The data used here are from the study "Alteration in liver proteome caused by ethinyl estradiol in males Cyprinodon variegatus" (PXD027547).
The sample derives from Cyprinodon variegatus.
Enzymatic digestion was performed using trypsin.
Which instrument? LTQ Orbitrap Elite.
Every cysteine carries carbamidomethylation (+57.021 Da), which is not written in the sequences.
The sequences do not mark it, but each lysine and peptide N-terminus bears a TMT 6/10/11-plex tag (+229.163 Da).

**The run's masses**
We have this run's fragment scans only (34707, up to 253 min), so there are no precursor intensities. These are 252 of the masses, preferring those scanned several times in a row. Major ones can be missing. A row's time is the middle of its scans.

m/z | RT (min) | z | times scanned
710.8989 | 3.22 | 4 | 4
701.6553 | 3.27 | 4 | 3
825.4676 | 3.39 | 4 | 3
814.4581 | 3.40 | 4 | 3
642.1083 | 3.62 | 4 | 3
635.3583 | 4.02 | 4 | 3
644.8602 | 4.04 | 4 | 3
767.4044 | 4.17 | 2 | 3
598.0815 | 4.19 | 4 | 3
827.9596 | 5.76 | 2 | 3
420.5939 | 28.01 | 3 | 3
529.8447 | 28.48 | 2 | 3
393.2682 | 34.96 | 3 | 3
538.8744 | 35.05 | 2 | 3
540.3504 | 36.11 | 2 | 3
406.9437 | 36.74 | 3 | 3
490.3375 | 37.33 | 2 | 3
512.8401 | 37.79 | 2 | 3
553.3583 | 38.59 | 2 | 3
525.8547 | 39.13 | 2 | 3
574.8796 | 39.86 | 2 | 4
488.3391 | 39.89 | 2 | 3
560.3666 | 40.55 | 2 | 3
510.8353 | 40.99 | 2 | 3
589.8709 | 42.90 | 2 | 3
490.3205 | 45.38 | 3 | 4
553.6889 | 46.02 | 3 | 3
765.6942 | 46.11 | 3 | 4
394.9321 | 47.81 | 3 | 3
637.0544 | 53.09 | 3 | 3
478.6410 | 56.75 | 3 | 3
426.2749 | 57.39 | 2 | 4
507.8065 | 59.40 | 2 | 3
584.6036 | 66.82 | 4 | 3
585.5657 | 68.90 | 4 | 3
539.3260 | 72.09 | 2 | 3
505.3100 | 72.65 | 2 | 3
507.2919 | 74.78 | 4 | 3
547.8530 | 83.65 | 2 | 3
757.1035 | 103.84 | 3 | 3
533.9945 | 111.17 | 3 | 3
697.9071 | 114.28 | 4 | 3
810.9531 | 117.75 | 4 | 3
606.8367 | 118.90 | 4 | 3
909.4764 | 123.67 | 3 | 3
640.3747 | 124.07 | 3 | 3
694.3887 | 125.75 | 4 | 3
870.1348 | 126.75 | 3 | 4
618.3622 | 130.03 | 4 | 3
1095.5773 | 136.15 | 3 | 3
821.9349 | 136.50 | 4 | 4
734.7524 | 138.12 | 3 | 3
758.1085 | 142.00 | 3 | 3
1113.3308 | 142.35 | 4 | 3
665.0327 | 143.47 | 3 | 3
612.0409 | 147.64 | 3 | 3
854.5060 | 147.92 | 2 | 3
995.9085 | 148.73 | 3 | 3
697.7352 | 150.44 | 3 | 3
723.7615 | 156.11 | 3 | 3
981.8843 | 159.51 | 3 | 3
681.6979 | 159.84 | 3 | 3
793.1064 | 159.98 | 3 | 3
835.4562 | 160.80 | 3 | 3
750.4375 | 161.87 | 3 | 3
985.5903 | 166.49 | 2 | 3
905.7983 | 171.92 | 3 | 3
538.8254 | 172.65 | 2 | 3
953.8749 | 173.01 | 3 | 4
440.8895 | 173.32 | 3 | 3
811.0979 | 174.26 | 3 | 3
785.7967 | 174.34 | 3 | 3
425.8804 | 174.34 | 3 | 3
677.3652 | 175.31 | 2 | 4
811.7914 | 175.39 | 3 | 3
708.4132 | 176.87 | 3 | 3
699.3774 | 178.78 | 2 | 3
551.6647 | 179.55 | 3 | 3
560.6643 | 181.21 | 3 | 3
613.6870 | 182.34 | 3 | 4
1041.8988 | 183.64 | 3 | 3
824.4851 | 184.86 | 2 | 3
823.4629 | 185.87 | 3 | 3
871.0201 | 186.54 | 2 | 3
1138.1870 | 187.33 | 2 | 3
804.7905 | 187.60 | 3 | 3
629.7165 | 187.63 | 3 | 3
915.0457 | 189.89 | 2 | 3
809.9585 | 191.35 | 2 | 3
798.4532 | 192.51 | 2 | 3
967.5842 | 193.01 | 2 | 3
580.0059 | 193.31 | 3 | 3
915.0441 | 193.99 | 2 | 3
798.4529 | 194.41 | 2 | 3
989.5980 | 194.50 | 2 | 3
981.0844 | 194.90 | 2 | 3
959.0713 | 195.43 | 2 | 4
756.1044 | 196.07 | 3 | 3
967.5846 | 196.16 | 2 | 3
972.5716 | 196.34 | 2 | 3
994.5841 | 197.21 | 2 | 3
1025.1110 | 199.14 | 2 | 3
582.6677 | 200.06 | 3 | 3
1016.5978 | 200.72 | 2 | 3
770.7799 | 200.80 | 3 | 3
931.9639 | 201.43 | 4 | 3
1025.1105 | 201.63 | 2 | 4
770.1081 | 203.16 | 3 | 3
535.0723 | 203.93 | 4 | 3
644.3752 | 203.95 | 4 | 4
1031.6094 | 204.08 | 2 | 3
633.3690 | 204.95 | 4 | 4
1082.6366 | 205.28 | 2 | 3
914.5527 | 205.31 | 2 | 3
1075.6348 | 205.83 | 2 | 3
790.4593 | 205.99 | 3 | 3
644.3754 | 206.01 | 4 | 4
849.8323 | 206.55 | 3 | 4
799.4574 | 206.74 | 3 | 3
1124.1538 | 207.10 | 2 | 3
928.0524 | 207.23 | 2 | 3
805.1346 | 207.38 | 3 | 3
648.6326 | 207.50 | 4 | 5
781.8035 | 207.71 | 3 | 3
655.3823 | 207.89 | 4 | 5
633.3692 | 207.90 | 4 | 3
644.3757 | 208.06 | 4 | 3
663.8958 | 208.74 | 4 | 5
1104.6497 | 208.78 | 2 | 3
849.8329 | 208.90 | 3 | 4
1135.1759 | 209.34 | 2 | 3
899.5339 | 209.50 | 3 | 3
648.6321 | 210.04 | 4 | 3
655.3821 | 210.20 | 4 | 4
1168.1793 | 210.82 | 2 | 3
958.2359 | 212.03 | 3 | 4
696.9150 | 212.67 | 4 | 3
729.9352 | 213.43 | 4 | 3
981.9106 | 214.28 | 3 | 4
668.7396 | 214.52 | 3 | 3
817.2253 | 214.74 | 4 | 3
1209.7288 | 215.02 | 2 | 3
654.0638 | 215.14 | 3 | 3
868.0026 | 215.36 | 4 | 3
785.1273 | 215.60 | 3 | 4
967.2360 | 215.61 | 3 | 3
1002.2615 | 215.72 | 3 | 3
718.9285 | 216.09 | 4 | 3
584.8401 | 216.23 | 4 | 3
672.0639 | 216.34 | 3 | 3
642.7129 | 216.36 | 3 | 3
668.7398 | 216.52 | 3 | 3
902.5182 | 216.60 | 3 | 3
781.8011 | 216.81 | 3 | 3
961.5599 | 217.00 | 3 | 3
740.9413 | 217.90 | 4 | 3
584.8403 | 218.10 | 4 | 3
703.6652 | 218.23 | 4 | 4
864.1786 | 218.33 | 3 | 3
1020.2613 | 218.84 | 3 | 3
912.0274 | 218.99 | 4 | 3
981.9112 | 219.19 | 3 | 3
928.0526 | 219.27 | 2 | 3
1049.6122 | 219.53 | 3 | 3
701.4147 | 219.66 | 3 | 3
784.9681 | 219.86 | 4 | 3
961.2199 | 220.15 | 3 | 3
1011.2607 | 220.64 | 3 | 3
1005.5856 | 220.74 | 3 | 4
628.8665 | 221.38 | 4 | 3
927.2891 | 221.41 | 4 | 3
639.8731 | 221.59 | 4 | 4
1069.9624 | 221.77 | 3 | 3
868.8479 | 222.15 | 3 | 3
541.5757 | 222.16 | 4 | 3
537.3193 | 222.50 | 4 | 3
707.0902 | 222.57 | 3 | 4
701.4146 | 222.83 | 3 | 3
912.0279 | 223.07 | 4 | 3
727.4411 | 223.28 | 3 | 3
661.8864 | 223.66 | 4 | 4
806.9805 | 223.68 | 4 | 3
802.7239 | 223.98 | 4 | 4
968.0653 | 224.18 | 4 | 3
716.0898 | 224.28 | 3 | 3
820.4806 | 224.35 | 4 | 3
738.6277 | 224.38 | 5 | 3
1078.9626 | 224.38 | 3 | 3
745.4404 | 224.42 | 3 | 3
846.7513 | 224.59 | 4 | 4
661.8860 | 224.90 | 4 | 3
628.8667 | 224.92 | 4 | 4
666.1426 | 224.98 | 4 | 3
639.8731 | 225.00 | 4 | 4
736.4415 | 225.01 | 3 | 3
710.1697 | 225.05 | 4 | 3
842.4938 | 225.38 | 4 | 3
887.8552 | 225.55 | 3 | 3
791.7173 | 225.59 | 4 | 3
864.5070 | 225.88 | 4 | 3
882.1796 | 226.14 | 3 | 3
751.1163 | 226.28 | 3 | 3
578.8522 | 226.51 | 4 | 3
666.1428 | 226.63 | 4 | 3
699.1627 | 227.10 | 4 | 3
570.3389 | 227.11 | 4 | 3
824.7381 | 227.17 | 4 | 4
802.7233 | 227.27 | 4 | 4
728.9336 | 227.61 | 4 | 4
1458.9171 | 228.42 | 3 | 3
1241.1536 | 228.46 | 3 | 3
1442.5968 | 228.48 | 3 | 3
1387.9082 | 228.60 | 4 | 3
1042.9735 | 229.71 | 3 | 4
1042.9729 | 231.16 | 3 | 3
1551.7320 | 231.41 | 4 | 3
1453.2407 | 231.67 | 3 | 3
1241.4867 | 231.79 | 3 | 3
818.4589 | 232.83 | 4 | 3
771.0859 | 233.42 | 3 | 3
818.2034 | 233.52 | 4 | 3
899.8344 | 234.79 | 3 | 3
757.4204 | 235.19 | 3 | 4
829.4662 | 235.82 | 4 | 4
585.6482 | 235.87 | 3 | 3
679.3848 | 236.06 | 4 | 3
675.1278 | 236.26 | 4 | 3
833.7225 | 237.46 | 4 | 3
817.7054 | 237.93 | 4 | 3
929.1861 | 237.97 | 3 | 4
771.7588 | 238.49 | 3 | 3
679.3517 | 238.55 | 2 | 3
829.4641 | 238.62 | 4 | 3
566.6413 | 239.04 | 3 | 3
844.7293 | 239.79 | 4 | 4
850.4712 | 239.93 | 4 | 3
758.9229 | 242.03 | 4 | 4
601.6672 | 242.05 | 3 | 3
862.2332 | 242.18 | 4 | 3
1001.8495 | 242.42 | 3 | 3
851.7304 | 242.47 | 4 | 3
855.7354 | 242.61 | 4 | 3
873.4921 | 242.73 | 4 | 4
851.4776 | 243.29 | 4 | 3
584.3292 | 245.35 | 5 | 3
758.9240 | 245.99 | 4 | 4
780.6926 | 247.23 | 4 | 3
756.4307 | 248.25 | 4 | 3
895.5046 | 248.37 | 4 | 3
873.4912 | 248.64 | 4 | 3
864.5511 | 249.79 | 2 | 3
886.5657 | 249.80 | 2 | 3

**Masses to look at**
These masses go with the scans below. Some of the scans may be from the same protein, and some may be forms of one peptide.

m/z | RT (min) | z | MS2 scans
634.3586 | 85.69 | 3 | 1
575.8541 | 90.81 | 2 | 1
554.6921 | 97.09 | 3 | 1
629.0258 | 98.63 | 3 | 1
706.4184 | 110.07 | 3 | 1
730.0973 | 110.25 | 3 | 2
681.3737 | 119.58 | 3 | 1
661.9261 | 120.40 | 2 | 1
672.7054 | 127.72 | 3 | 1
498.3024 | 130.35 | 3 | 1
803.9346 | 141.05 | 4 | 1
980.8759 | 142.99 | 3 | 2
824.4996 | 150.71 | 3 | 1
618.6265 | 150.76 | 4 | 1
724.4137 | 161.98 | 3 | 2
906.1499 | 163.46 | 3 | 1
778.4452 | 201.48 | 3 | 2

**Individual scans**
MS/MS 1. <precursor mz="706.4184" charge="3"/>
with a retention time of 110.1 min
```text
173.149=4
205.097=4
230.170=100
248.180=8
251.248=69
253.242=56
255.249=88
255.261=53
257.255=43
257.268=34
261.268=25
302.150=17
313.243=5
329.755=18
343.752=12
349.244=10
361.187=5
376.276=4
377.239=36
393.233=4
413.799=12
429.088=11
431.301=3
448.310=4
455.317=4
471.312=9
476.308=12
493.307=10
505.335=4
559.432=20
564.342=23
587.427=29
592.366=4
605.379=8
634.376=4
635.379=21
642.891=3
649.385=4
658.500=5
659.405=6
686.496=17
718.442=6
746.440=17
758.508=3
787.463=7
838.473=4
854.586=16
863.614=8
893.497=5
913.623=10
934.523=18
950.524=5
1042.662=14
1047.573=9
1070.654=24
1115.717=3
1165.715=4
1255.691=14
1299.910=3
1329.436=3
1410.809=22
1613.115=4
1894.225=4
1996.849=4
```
Peptide matches: {"KVPASEPGSFKPW": "very high, 98%"}
Ions assigned: 205.097 y1; 230.170 cleaved tag; 302.150 y2; 343.752 b2(2+); 471.312 b5(2+); 559.432 a1; 587.427 b1; 658.500 a2; 659.405 y3; 686.496 b2; 854.586 b4; 893.497 y5; 950.524 y6; 1042.662 a6; 1047.573 y7; 1070.654 b6

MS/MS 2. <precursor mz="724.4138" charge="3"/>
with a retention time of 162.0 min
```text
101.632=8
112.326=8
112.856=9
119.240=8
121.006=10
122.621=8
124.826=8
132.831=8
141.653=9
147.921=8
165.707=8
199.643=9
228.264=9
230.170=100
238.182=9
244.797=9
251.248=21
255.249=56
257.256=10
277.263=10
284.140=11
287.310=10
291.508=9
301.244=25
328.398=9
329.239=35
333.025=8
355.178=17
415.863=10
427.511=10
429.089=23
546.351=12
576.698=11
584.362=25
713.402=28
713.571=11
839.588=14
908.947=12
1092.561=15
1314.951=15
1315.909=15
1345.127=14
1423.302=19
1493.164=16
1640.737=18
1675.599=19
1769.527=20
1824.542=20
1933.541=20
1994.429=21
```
Peptide matches: {"VPASEPGSFKPWALNI": "low, 60%"}
Ions assigned: 230.170 cleaved tag; 301.244 a1; 329.239 b1; 584.362 b4; 713.402 b5

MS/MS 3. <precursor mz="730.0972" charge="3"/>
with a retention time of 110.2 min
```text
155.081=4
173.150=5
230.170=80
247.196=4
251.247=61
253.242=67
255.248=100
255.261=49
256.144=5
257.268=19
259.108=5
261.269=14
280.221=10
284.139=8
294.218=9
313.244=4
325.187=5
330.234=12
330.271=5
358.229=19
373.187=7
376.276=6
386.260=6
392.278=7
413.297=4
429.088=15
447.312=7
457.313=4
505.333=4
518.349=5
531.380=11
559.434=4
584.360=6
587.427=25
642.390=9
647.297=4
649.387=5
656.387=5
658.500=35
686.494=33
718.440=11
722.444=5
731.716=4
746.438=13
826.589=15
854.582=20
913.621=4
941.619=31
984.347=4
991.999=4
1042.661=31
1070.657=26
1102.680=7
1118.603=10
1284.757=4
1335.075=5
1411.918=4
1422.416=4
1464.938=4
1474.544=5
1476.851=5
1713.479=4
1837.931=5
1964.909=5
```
Compared with scan 1, this peptide measures about 71.04 Da heavier. Shared peaks include that scan's b1, b2, b4 and b6. Shifted by that mass: that scan's y2 to 373.187 (y3 here).
Peptide matches: {"KVPASEPGSFKPWA": "very high, 99%"}
Ions assigned: 230.170 cleaved tag; 294.218 b1(2+); 373.187 y3; 392.278 b3(2+); 559.434 a1; 584.360 b7(2+); 587.427 b1; 649.387 internal GSFK; 656.387 b9(2+); 658.500 a2; 686.494 b2; 746.438 internal PGSFK; 826.589 a4; 854.582 b4; 913.621 a5; 941.619 b5; 1042.661 a6; 1070.657 b6

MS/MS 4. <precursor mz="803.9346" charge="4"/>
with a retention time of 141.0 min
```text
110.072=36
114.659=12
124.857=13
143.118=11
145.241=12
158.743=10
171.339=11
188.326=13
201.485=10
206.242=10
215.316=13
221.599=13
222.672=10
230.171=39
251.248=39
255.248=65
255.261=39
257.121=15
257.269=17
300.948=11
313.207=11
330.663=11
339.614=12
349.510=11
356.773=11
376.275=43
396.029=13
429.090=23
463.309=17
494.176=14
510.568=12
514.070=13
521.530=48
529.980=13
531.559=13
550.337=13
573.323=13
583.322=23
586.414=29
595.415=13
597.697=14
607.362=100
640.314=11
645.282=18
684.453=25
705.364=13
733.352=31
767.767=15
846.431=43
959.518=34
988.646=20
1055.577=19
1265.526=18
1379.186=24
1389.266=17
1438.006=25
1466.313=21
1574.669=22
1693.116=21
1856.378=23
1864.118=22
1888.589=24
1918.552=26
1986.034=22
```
Peptide matches: {"SANACLLPVCQLHGAAITTVEGIGSSK": "high, 90%"}
Ions assigned: 110.072 imm H; 230.171 cleaved tag; 376.275 y1; 463.309 y2; 550.337 y3; 573.323 b4; 607.362 y4; 733.352 b5; 846.431 b6; 959.518 b7

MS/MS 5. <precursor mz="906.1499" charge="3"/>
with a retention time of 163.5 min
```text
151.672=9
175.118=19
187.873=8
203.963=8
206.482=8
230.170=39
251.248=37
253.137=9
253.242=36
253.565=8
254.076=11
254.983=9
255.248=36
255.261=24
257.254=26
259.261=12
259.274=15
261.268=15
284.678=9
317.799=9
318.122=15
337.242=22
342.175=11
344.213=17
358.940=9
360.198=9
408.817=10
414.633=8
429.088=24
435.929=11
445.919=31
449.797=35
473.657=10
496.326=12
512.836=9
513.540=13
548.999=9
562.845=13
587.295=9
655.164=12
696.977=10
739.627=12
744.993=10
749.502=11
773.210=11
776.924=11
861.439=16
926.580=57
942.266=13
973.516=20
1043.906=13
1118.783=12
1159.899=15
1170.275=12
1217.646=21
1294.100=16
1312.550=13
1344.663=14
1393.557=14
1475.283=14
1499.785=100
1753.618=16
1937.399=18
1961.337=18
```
Peptide matches: {"NKPQPTMEDIMLALGGNLCR": "high, 90%"}
Ions assigned: 175.118 y1; 230.170 cleaved tag; 318.122 y2-NH3; 342.175 internal LGGN; 344.213 b1; 562.845 b6(2+); 926.580 b4; 973.516 y9; 1217.646 y11; 1499.785 b9

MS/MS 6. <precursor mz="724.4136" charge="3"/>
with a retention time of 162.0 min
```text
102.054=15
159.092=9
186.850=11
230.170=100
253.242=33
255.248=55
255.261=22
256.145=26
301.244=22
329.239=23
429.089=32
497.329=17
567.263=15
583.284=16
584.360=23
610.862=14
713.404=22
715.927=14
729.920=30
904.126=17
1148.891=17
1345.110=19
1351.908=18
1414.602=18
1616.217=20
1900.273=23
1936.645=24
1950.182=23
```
Peptide matches: {"VPASEPGSFKPWALNI": "high, 90%"}
Ions assigned: 102.054 imm E; 159.092 imm W; 230.170 cleaved tag; 301.244 a1; 329.239 b1; 497.329 b3; 584.360 b4; 713.404 b5; 729.920 b10(2+)

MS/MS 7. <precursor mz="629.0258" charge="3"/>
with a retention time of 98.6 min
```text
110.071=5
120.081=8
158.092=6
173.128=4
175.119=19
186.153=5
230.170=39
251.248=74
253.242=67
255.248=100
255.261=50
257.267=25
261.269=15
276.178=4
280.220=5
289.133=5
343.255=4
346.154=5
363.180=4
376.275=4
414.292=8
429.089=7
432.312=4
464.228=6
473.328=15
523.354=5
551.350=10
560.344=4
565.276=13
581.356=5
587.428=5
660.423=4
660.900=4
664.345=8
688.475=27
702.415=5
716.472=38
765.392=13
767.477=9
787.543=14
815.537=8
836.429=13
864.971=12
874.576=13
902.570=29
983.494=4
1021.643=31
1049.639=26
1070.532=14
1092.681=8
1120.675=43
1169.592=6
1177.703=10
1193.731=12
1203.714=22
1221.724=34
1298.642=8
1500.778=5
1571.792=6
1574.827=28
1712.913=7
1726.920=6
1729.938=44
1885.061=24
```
Peptide matches: {"KEVSFATVTTGMR": "very high, 99%"}
Ions assigned: 120.081 imm F; 158.092 y1-NH3; 175.119 y1; 230.170 cleaved tag; 289.133 y2-NH3; 346.154 y3-NH3; 363.180 y3; 464.228 y4; 565.276 y5; 587.428 b1; 660.900 b8(2+); 664.345 y6; 688.475 a2; 702.415 b9-H2O(2+); 716.472 b2; 765.392 y7; 787.543 a3; 815.537 b3; 836.429 y8; 874.576 a4; 902.570 b4; 983.494 y9; 1021.643 a5; 1049.639 b5; 1070.532 y10; 1092.681 a6; 1120.675 b6; 1169.592 y11; 1193.731 a7; 1203.714 b7-H2O; 1221.724 b7; 1298.642 y12; 1885.061 parent

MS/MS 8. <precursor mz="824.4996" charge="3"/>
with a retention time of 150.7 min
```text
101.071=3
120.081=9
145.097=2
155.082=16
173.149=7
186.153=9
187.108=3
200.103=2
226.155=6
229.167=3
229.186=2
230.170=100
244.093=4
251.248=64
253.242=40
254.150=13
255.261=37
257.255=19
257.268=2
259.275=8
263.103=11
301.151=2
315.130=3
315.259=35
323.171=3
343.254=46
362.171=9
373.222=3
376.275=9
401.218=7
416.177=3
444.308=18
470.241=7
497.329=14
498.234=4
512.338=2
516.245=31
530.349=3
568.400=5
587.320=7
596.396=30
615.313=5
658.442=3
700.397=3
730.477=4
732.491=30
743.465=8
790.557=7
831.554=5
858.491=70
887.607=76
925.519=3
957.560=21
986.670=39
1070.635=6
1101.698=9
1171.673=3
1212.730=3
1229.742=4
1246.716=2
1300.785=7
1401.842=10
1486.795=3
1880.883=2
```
Peptide matches: {"LPGVFDVITAQDVPGKK": "very high, 99%"}
Ions assigned: 101.071 imm Q; 120.081 imm F; 155.082 internal PG; 200.103 internal AQ; 230.170 cleaved tag; 244.093 internal QD; 254.150 internal PGV; 263.103 internal FD; 301.151 internal TAQ; 315.130 internal AQD; 315.259 a1; 343.254 b1; 362.171 internal VFD; 376.275 y1; 401.218 internal PGVF; 416.177 internal TAQD; 444.308 y4(2+); 497.329 b3; 512.338 internal PGK; 516.245 internal PGVFD; 568.400 a4; 596.396 b4; 615.313 internal PGVFDV; 743.465 b5; 790.557 y3; 858.491 b6; 887.607 y4; 957.560 b7; 986.670 y5; 1070.635 b8; 1101.698 y6; 1212.730 y7-NH3; 1300.785 y8; 1401.842 y9

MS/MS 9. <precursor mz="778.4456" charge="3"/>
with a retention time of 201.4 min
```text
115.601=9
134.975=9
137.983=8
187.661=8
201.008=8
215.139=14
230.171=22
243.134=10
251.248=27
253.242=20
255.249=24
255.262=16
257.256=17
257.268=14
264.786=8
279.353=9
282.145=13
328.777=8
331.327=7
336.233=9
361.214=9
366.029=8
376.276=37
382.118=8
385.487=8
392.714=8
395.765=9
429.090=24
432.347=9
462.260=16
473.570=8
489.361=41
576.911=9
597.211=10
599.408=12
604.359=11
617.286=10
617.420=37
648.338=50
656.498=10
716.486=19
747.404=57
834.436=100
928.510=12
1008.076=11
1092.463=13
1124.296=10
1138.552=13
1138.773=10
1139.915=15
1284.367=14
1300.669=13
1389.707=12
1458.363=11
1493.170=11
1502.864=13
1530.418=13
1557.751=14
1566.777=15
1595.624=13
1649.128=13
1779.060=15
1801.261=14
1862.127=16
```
Peptide matches: {"MTWVSPTTLEELVQLK": "very high, 99%"}
Ions assigned: 230.171 cleaved tag; 361.214 b1; 376.276 y1; 462.260 b2; 489.361 y2; 599.408 y3-H2O; 617.420 y3; 648.338 b3; 716.486 y4; 747.404 b4; 834.436 b5

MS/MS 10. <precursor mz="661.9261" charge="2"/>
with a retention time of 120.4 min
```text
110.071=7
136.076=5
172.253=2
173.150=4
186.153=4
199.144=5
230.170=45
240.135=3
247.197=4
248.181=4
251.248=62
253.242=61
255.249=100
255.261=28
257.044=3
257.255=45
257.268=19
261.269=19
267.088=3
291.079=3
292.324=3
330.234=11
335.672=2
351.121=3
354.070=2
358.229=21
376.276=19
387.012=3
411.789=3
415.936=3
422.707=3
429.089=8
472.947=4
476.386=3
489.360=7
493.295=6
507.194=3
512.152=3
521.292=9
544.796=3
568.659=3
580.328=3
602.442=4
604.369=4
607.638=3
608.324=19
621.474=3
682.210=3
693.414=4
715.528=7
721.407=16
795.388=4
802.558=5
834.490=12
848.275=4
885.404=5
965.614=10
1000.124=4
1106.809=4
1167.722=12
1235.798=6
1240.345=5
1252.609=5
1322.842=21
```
Peptide matches: {"QYSLLLK": "very high, 99%"}
Ions assigned: 136.076 imm Y; 230.170 cleaved tag; 330.234 a1; 358.229 b1; 376.276 y1; 489.360 y2; 493.295 a2; 521.292 b2; 580.328 a3; 602.442 y3; 608.324 b3; 693.414 a4; 715.528 y4; 721.407 b4; 802.558 y5; 834.490 b5; 965.614 y6; 1322.842 parent

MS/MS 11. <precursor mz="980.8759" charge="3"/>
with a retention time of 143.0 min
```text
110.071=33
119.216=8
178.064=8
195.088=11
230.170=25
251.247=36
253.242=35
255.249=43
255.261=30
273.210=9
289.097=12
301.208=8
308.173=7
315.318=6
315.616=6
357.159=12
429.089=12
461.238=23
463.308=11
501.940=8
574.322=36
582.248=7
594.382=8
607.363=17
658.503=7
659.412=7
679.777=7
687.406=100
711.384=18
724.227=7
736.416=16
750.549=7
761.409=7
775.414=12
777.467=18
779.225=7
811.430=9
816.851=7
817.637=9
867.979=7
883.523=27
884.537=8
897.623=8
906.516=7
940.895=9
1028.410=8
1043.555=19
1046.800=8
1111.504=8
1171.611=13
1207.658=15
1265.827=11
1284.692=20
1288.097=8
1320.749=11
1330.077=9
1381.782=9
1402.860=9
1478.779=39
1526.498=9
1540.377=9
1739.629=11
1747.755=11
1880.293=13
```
Relative to scan 4, this peptide measures about 272.10 Da lighter. The peaks in common include scan 4's y2 and y4. Moved by the same mass: that scan's b5 to 461.238 (b2 here), b6 to 574.322 (b3 here), b7 to 687.406 (b4 here).
Peptide matches: {"ACLLPVCQLHGAAITTVEGIGSSK": "very high, 99%"}
Ions assigned: 110.071 imm H; 195.088 internal HG; 230.170 cleaved tag; 273.210 a1; 289.097 internal CQ; 301.208 b1; 308.173 internal LHG; 357.159 internal PVC; 461.238 b2; 463.308 y2; 574.322 b3; 607.363 y4; 659.412 a4; 687.406 b4; 711.384 b10(2+); 775.414 b12(2+); 777.467 y6; 883.523 b6; 906.516 y7; 1043.555 b7; 1171.611 b8; 1207.658 y10; 1284.692 b9; 1320.749 y11; 1478.779 b11

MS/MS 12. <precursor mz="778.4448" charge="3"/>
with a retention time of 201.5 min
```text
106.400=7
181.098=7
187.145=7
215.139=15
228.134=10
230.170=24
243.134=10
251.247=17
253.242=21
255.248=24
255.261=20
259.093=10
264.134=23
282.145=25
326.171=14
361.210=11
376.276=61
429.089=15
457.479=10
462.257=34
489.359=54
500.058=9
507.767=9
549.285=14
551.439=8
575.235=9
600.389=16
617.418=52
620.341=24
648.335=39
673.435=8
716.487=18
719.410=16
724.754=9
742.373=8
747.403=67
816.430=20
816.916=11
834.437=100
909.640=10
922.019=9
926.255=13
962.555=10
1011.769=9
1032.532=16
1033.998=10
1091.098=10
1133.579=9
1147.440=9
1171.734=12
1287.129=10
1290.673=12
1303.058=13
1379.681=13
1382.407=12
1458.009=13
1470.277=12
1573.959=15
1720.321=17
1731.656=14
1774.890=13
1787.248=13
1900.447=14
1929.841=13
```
Same precursor as scan 9 and at about the same time. Recurring here: that scan's b2, b3, b4, b5, y1, y2, y3 and y4.
Peptide matches: {"MTWVSPTTLEELVQLK": "very high, 99%"}
Ions assigned: 187.145 internal TL-CO; 215.139 internal TL; 228.134 internal VQ; 230.170 cleaved tag; 243.134 internal LE; 259.093 internal EE; 361.210 b1; 376.276 y1; 462.257 b2; 489.359 y2; 600.389 y3-NH3; 617.418 y3; 620.341 a3; 648.335 b3; 716.487 y4; 719.410 a4; 747.403 b4; 816.430 b5-H2O; 834.437 b5; 1032.532 b7; 1133.579 b8

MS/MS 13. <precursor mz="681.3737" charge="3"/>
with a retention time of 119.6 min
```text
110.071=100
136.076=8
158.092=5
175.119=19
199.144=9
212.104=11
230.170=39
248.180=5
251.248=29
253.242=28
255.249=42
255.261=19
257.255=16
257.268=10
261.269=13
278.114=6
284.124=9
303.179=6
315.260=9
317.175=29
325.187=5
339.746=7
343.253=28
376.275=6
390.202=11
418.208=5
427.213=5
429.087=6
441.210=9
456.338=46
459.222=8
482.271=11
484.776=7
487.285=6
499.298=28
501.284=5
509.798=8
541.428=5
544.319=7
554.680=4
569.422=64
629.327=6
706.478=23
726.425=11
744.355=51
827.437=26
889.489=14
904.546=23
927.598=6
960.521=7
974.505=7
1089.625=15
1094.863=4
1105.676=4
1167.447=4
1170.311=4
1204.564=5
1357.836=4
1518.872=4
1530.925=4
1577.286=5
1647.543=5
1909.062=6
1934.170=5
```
Peptide matches: {"ILLHM(ox)DNAYNIPNLR": "very high, 99%"}
Ions assigned: 110.071 imm H; 136.076 imm Y; 158.092 y1-NH3; 175.119 y1; 212.104 internal PN; 230.170 cleaved tag; 278.114 internal YN; 315.260 a1; 325.187 internal NIP; 343.253 b1; 456.338 b2; 482.271 y4-NH3; 484.776 b6(2+); 499.298 y4; 541.428 a3; 569.422 b3; 706.478 b4; 726.425 y6; 889.489 y7; 904.546 b6-CH4SO; 960.521 y8; 1089.625 b8-CH4SO

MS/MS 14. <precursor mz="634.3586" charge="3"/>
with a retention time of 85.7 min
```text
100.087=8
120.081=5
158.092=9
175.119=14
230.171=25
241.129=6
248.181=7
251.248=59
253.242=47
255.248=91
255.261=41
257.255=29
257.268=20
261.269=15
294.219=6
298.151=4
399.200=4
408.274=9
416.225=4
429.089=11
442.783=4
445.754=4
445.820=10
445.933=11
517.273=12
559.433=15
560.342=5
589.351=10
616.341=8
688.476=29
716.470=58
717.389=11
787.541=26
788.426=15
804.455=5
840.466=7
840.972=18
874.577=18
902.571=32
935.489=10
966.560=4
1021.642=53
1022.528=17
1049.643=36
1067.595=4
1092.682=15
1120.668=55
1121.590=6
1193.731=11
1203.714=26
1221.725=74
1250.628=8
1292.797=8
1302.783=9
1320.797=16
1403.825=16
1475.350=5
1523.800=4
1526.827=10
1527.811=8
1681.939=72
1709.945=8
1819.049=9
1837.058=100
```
Against scan 7, the neutral mass is about 16.00 Da heavier. The peaks in common include that scan's b2, b4, b5, b6, b7 and y1.
Peptide matches: {"KEVSFATVTTGM(ox)R": "very high, 99%"}
Ions assigned: 120.081 imm F; 158.092 y1-NH3; 175.119 y1; 230.171 cleaved tag; 294.219 b1(2+); 408.274 b3(2+); 416.225 y4-CH4SO; 442.783 b4-H2O(2+); 517.273 y5-CH4SO; 559.433 a1; 616.341 y6-CH4SO; 688.476 a2; 716.470 b2; 717.389 y7-CH4SO; 787.541 a3; 788.426 y8-CH4SO; 874.577 a4; 902.571 b4; 935.489 y9-CH4SO; 1021.642 a5; 1022.528 y10-CH4SO; 1049.643 b5; 1092.682 a6; 1120.668 b6; 1121.590 y11-CH4SO; 1193.731 a7; 1203.714 b7-H2O; 1221.725 b7; 1292.797 a8; 1302.783 b8-H2O; 1320.797 b8; 1403.825 b9-H2O

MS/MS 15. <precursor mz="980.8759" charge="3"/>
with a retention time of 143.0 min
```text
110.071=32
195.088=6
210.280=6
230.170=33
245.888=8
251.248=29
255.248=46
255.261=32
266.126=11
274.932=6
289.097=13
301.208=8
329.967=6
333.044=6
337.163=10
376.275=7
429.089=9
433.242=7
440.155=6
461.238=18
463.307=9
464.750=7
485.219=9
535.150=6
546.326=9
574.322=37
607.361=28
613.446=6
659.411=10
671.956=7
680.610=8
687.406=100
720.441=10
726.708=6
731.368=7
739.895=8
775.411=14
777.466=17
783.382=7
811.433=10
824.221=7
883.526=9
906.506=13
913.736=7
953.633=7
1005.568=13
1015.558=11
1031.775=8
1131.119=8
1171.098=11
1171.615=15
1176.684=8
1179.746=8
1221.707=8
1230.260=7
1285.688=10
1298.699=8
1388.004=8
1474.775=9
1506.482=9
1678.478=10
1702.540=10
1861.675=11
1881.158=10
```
Same precursor as scan 11 and at about the same time. Shared peaks include that scan's b4, b6, b8, b12(2+), y2, y4, y6 and y7.
Peptide matches: {"ACLLPVCQLHGAAITTVEGIGSSK": "very high, 99%"}
Ions assigned: 110.071 imm H; 195.088 internal HG; 230.170 cleaved tag; 266.126 internal HGA; 289.097 internal CQ; 301.208 b1; 337.163 internal HGAA; 376.275 y1; 433.242 a2; 461.238 b2; 463.307 y2; 485.219 internal PVCQ; 546.326 a3; 574.322 b3; 607.361 y4; 659.411 a4; 687.406 b4; 720.441 y5; 739.895 b11(2+); 775.411 b12(2+); 777.466 y6; 883.526 b6; 906.506 y7; 1005.568 y8; 1171.615 b8

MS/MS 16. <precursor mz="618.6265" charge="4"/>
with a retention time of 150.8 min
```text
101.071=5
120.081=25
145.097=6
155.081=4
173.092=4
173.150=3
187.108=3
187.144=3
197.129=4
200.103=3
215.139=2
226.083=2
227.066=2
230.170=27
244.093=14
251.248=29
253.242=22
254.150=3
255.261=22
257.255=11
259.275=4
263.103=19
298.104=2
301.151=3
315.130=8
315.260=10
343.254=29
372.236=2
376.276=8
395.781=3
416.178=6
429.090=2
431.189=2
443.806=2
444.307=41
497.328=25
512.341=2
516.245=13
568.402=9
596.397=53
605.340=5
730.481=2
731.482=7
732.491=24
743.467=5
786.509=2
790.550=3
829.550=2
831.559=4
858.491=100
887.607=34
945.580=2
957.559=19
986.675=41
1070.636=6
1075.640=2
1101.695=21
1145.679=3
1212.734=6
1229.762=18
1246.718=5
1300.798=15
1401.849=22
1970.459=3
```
Same neutral mass as scan 8, at another charge and at about the same time. Recurring here: that scan's y1, y3, y4, y4(2+), y5, y6, y8 and y9.
Peptide matches: {"LPGVFDVITAQDVPGKK": "very high, 99%"}
Ions assigned: 101.071 imm Q; 120.081 imm F; 145.097 internal TA-CO; 155.081 internal PG; 173.092 internal TA; 187.144 internal IT-CO; 197.129 internal VP; 200.103 internal AQ; 215.139 internal IT; 230.170 cleaved tag; 244.093 internal QD; 254.150 internal PGV; 263.103 internal FD; 301.151 internal TAQ; 315.130 internal AQD; 315.260 a1; 343.254 b1; 376.276 y1; 395.781 y3(2+); 416.178 internal TAQD; 444.307 y4(2+); 497.328 b3; 512.341 internal PGK; 516.245 internal PGVFD; 568.402 a4; 596.397 b4; 743.467 b5; 790.550 y3; 858.491 b6; 887.607 y4; 957.559 b7; 986.675 y5; 1070.636 b8; 1101.695 y6; 1212.734 y7-NH3; 1229.762 y7; 1300.798 y8; 1401.849 y9

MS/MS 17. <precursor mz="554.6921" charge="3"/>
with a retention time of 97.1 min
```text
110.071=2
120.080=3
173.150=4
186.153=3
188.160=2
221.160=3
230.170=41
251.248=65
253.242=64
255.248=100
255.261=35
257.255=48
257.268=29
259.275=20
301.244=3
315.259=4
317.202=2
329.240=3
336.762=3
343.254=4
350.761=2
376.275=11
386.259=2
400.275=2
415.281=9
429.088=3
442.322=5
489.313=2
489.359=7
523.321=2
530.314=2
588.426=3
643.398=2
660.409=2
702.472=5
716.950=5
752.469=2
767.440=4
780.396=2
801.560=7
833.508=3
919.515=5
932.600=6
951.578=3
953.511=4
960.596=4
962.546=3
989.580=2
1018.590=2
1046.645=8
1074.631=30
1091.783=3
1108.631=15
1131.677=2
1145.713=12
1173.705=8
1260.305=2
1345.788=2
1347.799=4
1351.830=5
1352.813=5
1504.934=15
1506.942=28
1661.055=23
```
Peptide matches: {"LKEMNVIK": "high, 90%"}
Ions assigned: 230.170 cleaved tag; 315.259 a1; 343.254 b1; 350.761 b2(2+); 376.275 y1; 415.281 b3(2+); 489.359 y2; 588.426 y3; 660.409 y7(2+); 702.472 y4; 801.560 a3; 833.508 y5; 932.600 a4; 960.596 b4; 962.546 y6; 1046.645 a5; 1074.631 b5; 1145.713 a6; 1173.705 b6

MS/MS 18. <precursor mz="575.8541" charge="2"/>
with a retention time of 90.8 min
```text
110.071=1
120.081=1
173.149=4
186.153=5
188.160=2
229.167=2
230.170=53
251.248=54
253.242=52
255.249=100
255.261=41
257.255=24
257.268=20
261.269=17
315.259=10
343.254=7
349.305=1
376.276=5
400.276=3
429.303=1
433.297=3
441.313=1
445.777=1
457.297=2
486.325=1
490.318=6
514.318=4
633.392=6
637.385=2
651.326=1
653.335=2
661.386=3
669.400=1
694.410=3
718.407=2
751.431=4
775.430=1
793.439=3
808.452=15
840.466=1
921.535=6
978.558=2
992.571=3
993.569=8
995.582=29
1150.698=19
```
Peptide matches: {"LGGGFGGK": "high, 90%"}
Ions assigned: 120.081 imm F; 230.170 cleaved tag; 315.259 a1; 343.254 b1; 376.276 y1; 400.276 b2; 429.303 a3; 433.297 y2; 457.297 b3; 486.325 a4; 490.318 y3; 514.318 b4; 633.392 a5; 637.385 y4; 661.386 b5; 694.410 y5; 718.407 b6; 751.431 y6; 775.430 b7; 808.452 y7; 1150.698 parent

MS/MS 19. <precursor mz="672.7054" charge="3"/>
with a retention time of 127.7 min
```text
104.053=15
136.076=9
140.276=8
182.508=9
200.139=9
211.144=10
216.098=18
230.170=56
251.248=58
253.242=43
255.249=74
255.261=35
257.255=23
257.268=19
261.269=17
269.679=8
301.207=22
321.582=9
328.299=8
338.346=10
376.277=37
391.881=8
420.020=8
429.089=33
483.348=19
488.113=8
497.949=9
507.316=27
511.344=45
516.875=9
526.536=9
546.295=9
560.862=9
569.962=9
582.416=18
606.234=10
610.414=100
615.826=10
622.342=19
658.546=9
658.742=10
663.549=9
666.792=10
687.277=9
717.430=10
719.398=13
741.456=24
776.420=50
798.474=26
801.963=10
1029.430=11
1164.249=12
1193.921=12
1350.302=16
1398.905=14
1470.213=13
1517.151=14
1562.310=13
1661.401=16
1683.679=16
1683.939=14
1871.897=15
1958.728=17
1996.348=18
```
Peptide matches: {"APLVMGNTNIGPDMK": "very high, 99%"}
Ions assigned: 104.053 imm M; 230.170 cleaved tag; 301.207 b1; 376.277 y1; 483.348 a3; 507.316 y2; 511.344 b3; 582.416 a4; 610.414 b4; 622.342 y3; 719.398 y4; 741.456 b5; 776.420 y5; 798.474 b6

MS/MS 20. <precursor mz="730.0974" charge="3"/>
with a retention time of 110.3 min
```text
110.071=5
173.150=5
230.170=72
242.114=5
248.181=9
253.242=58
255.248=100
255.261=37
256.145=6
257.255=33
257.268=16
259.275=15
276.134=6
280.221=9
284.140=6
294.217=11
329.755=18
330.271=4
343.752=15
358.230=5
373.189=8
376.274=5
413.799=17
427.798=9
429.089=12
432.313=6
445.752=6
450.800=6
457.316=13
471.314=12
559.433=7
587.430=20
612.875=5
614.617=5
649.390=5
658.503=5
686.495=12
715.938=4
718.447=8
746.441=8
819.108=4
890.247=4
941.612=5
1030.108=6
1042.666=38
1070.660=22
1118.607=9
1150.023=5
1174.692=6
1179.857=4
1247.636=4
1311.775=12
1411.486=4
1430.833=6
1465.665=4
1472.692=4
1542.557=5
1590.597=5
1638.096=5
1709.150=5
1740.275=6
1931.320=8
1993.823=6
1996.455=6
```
Same precursor as scan 3 and at about the same time. Shared peaks include that scan's b1, b1(2+), b2, b5, b6 and y3.
Peptide matches: {"KVPASEPGSFKPWA": "very high, 99%"}
Ions assigned: 230.170 cleaved tag; 276.134 y2; 294.217 b1(2+); 343.752 b2(2+); 373.189 y3; 427.798 b4(2+); 471.314 b5(2+); 559.433 a1; 587.430 b1; 612.875 b8(2+); 658.503 a2; 686.495 b2; 941.612 b5; 1042.666 a6; 1070.660 b6; 1118.607 y8; 1311.775 b9

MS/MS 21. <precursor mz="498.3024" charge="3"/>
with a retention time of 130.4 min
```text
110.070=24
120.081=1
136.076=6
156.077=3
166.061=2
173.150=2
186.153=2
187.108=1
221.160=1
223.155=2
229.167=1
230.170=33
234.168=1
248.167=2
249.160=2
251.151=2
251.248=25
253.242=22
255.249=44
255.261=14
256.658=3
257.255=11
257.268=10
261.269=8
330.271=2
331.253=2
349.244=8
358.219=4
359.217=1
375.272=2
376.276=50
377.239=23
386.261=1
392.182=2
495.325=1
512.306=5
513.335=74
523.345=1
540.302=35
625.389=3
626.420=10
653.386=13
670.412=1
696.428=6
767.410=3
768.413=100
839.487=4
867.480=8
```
Peptide matches: {"FYLDVLHK": "very high, 99%"}
Ions assigned: 110.070 imm H; 120.081 imm F; 136.076 imm Y; 223.155 internal LH-CO; 230.170 cleaved tag; 251.151 internal LH; 349.244 a1; 376.276 y1; 377.239 b1; 392.182 internal YLD; 495.325 y2-H2O; 512.306 a2; 513.335 y2; 540.302 b2; 625.389 a3; 626.420 y3; 653.386 b3; 768.413 b4; 839.487 a5; 867.480 b5

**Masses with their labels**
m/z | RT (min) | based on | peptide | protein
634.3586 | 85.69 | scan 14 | KEVSFATVTTGM(ox)R | Aldehyde oxidase 6 (A0A3Q2DJQ9)
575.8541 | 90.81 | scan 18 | LGGGFGGK | Aldehyde oxidase 6 (A0A3Q2DJQ9)
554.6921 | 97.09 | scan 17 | LKEMNVIK | Aldehyde oxidase 6 (A0A3Q2DJQ9)
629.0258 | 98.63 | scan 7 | KEVSFATVTTGMR | Aldehyde oxidase 6 (A0A3Q2DJQ9)
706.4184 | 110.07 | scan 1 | KVPASEPGSFKPW | Aldehyde oxidase 6 (A0A3Q2DJQ9)
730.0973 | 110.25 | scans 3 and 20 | KVPASEPGSFKPWA | Aldehyde oxidase 6 (A0A3Q2DJQ9)
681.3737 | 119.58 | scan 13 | ILLHM(ox)DNAYNIPNLR | Aldehyde oxidase 6 (A0A3Q2DJQ9)
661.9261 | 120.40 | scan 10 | QYSLLLK | Basic leucine zipper and W2 domains 1a (A0A3Q2DK10)
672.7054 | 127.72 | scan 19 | APLVMGNTNIGPDMK | Aldehyde oxidase 6 (A0A3Q2DJQ9)
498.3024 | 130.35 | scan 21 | FYLDVLHK | Aldehyde oxidase 6 (A0A3Q2DJQ9)
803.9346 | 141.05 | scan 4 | SANACLLPVCQLHGAAITTVEGIGSSK | Aldehyde oxidase 6 (A0A3Q2DJQ9)
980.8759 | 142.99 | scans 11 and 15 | ACLLPVCQLHGAAITTVEGIGSSK | Aldehyde oxidase 6 (A0A3Q2DJQ9)
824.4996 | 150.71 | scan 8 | LPGVFDVITAQDVPGKK | Aldehyde oxidase 6 (A0A3Q2DJQ9)
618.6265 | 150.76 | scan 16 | LPGVFDVITAQDVPGKK | Aldehyde oxidase 6 (A0A3Q2DJQ9)
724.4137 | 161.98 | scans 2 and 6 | VPASEPGSFKPWALNI | Aldehyde oxidase 6 (A0A3Q2DJQ9)
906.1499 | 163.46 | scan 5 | NKPQPTMEDIMLALGGNLCR | Aldehyde oxidase 6 (A0A3Q2DJQ9)
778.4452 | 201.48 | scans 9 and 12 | MTWVSPTTLEELVQLK | Aldehyde oxidase 6 (A0A3Q2DJQ9)

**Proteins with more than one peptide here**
- Scans 1, 3, 4, 5, 6, 7, 8, 9, 11, 12, 13, 14, 15, 16, 17, 18, 19, 20 and 21: 14 peptides of Aldehyde oxidase 6 (A0A3Q2DJQ9). These scans cover residues 73-99, 134-153, 240-255, 261-275, 433-445, 525-540, 629-645, 797-804, 884-898 and 1316-1332 of its 1332 residues. Scan 2 may belong here too.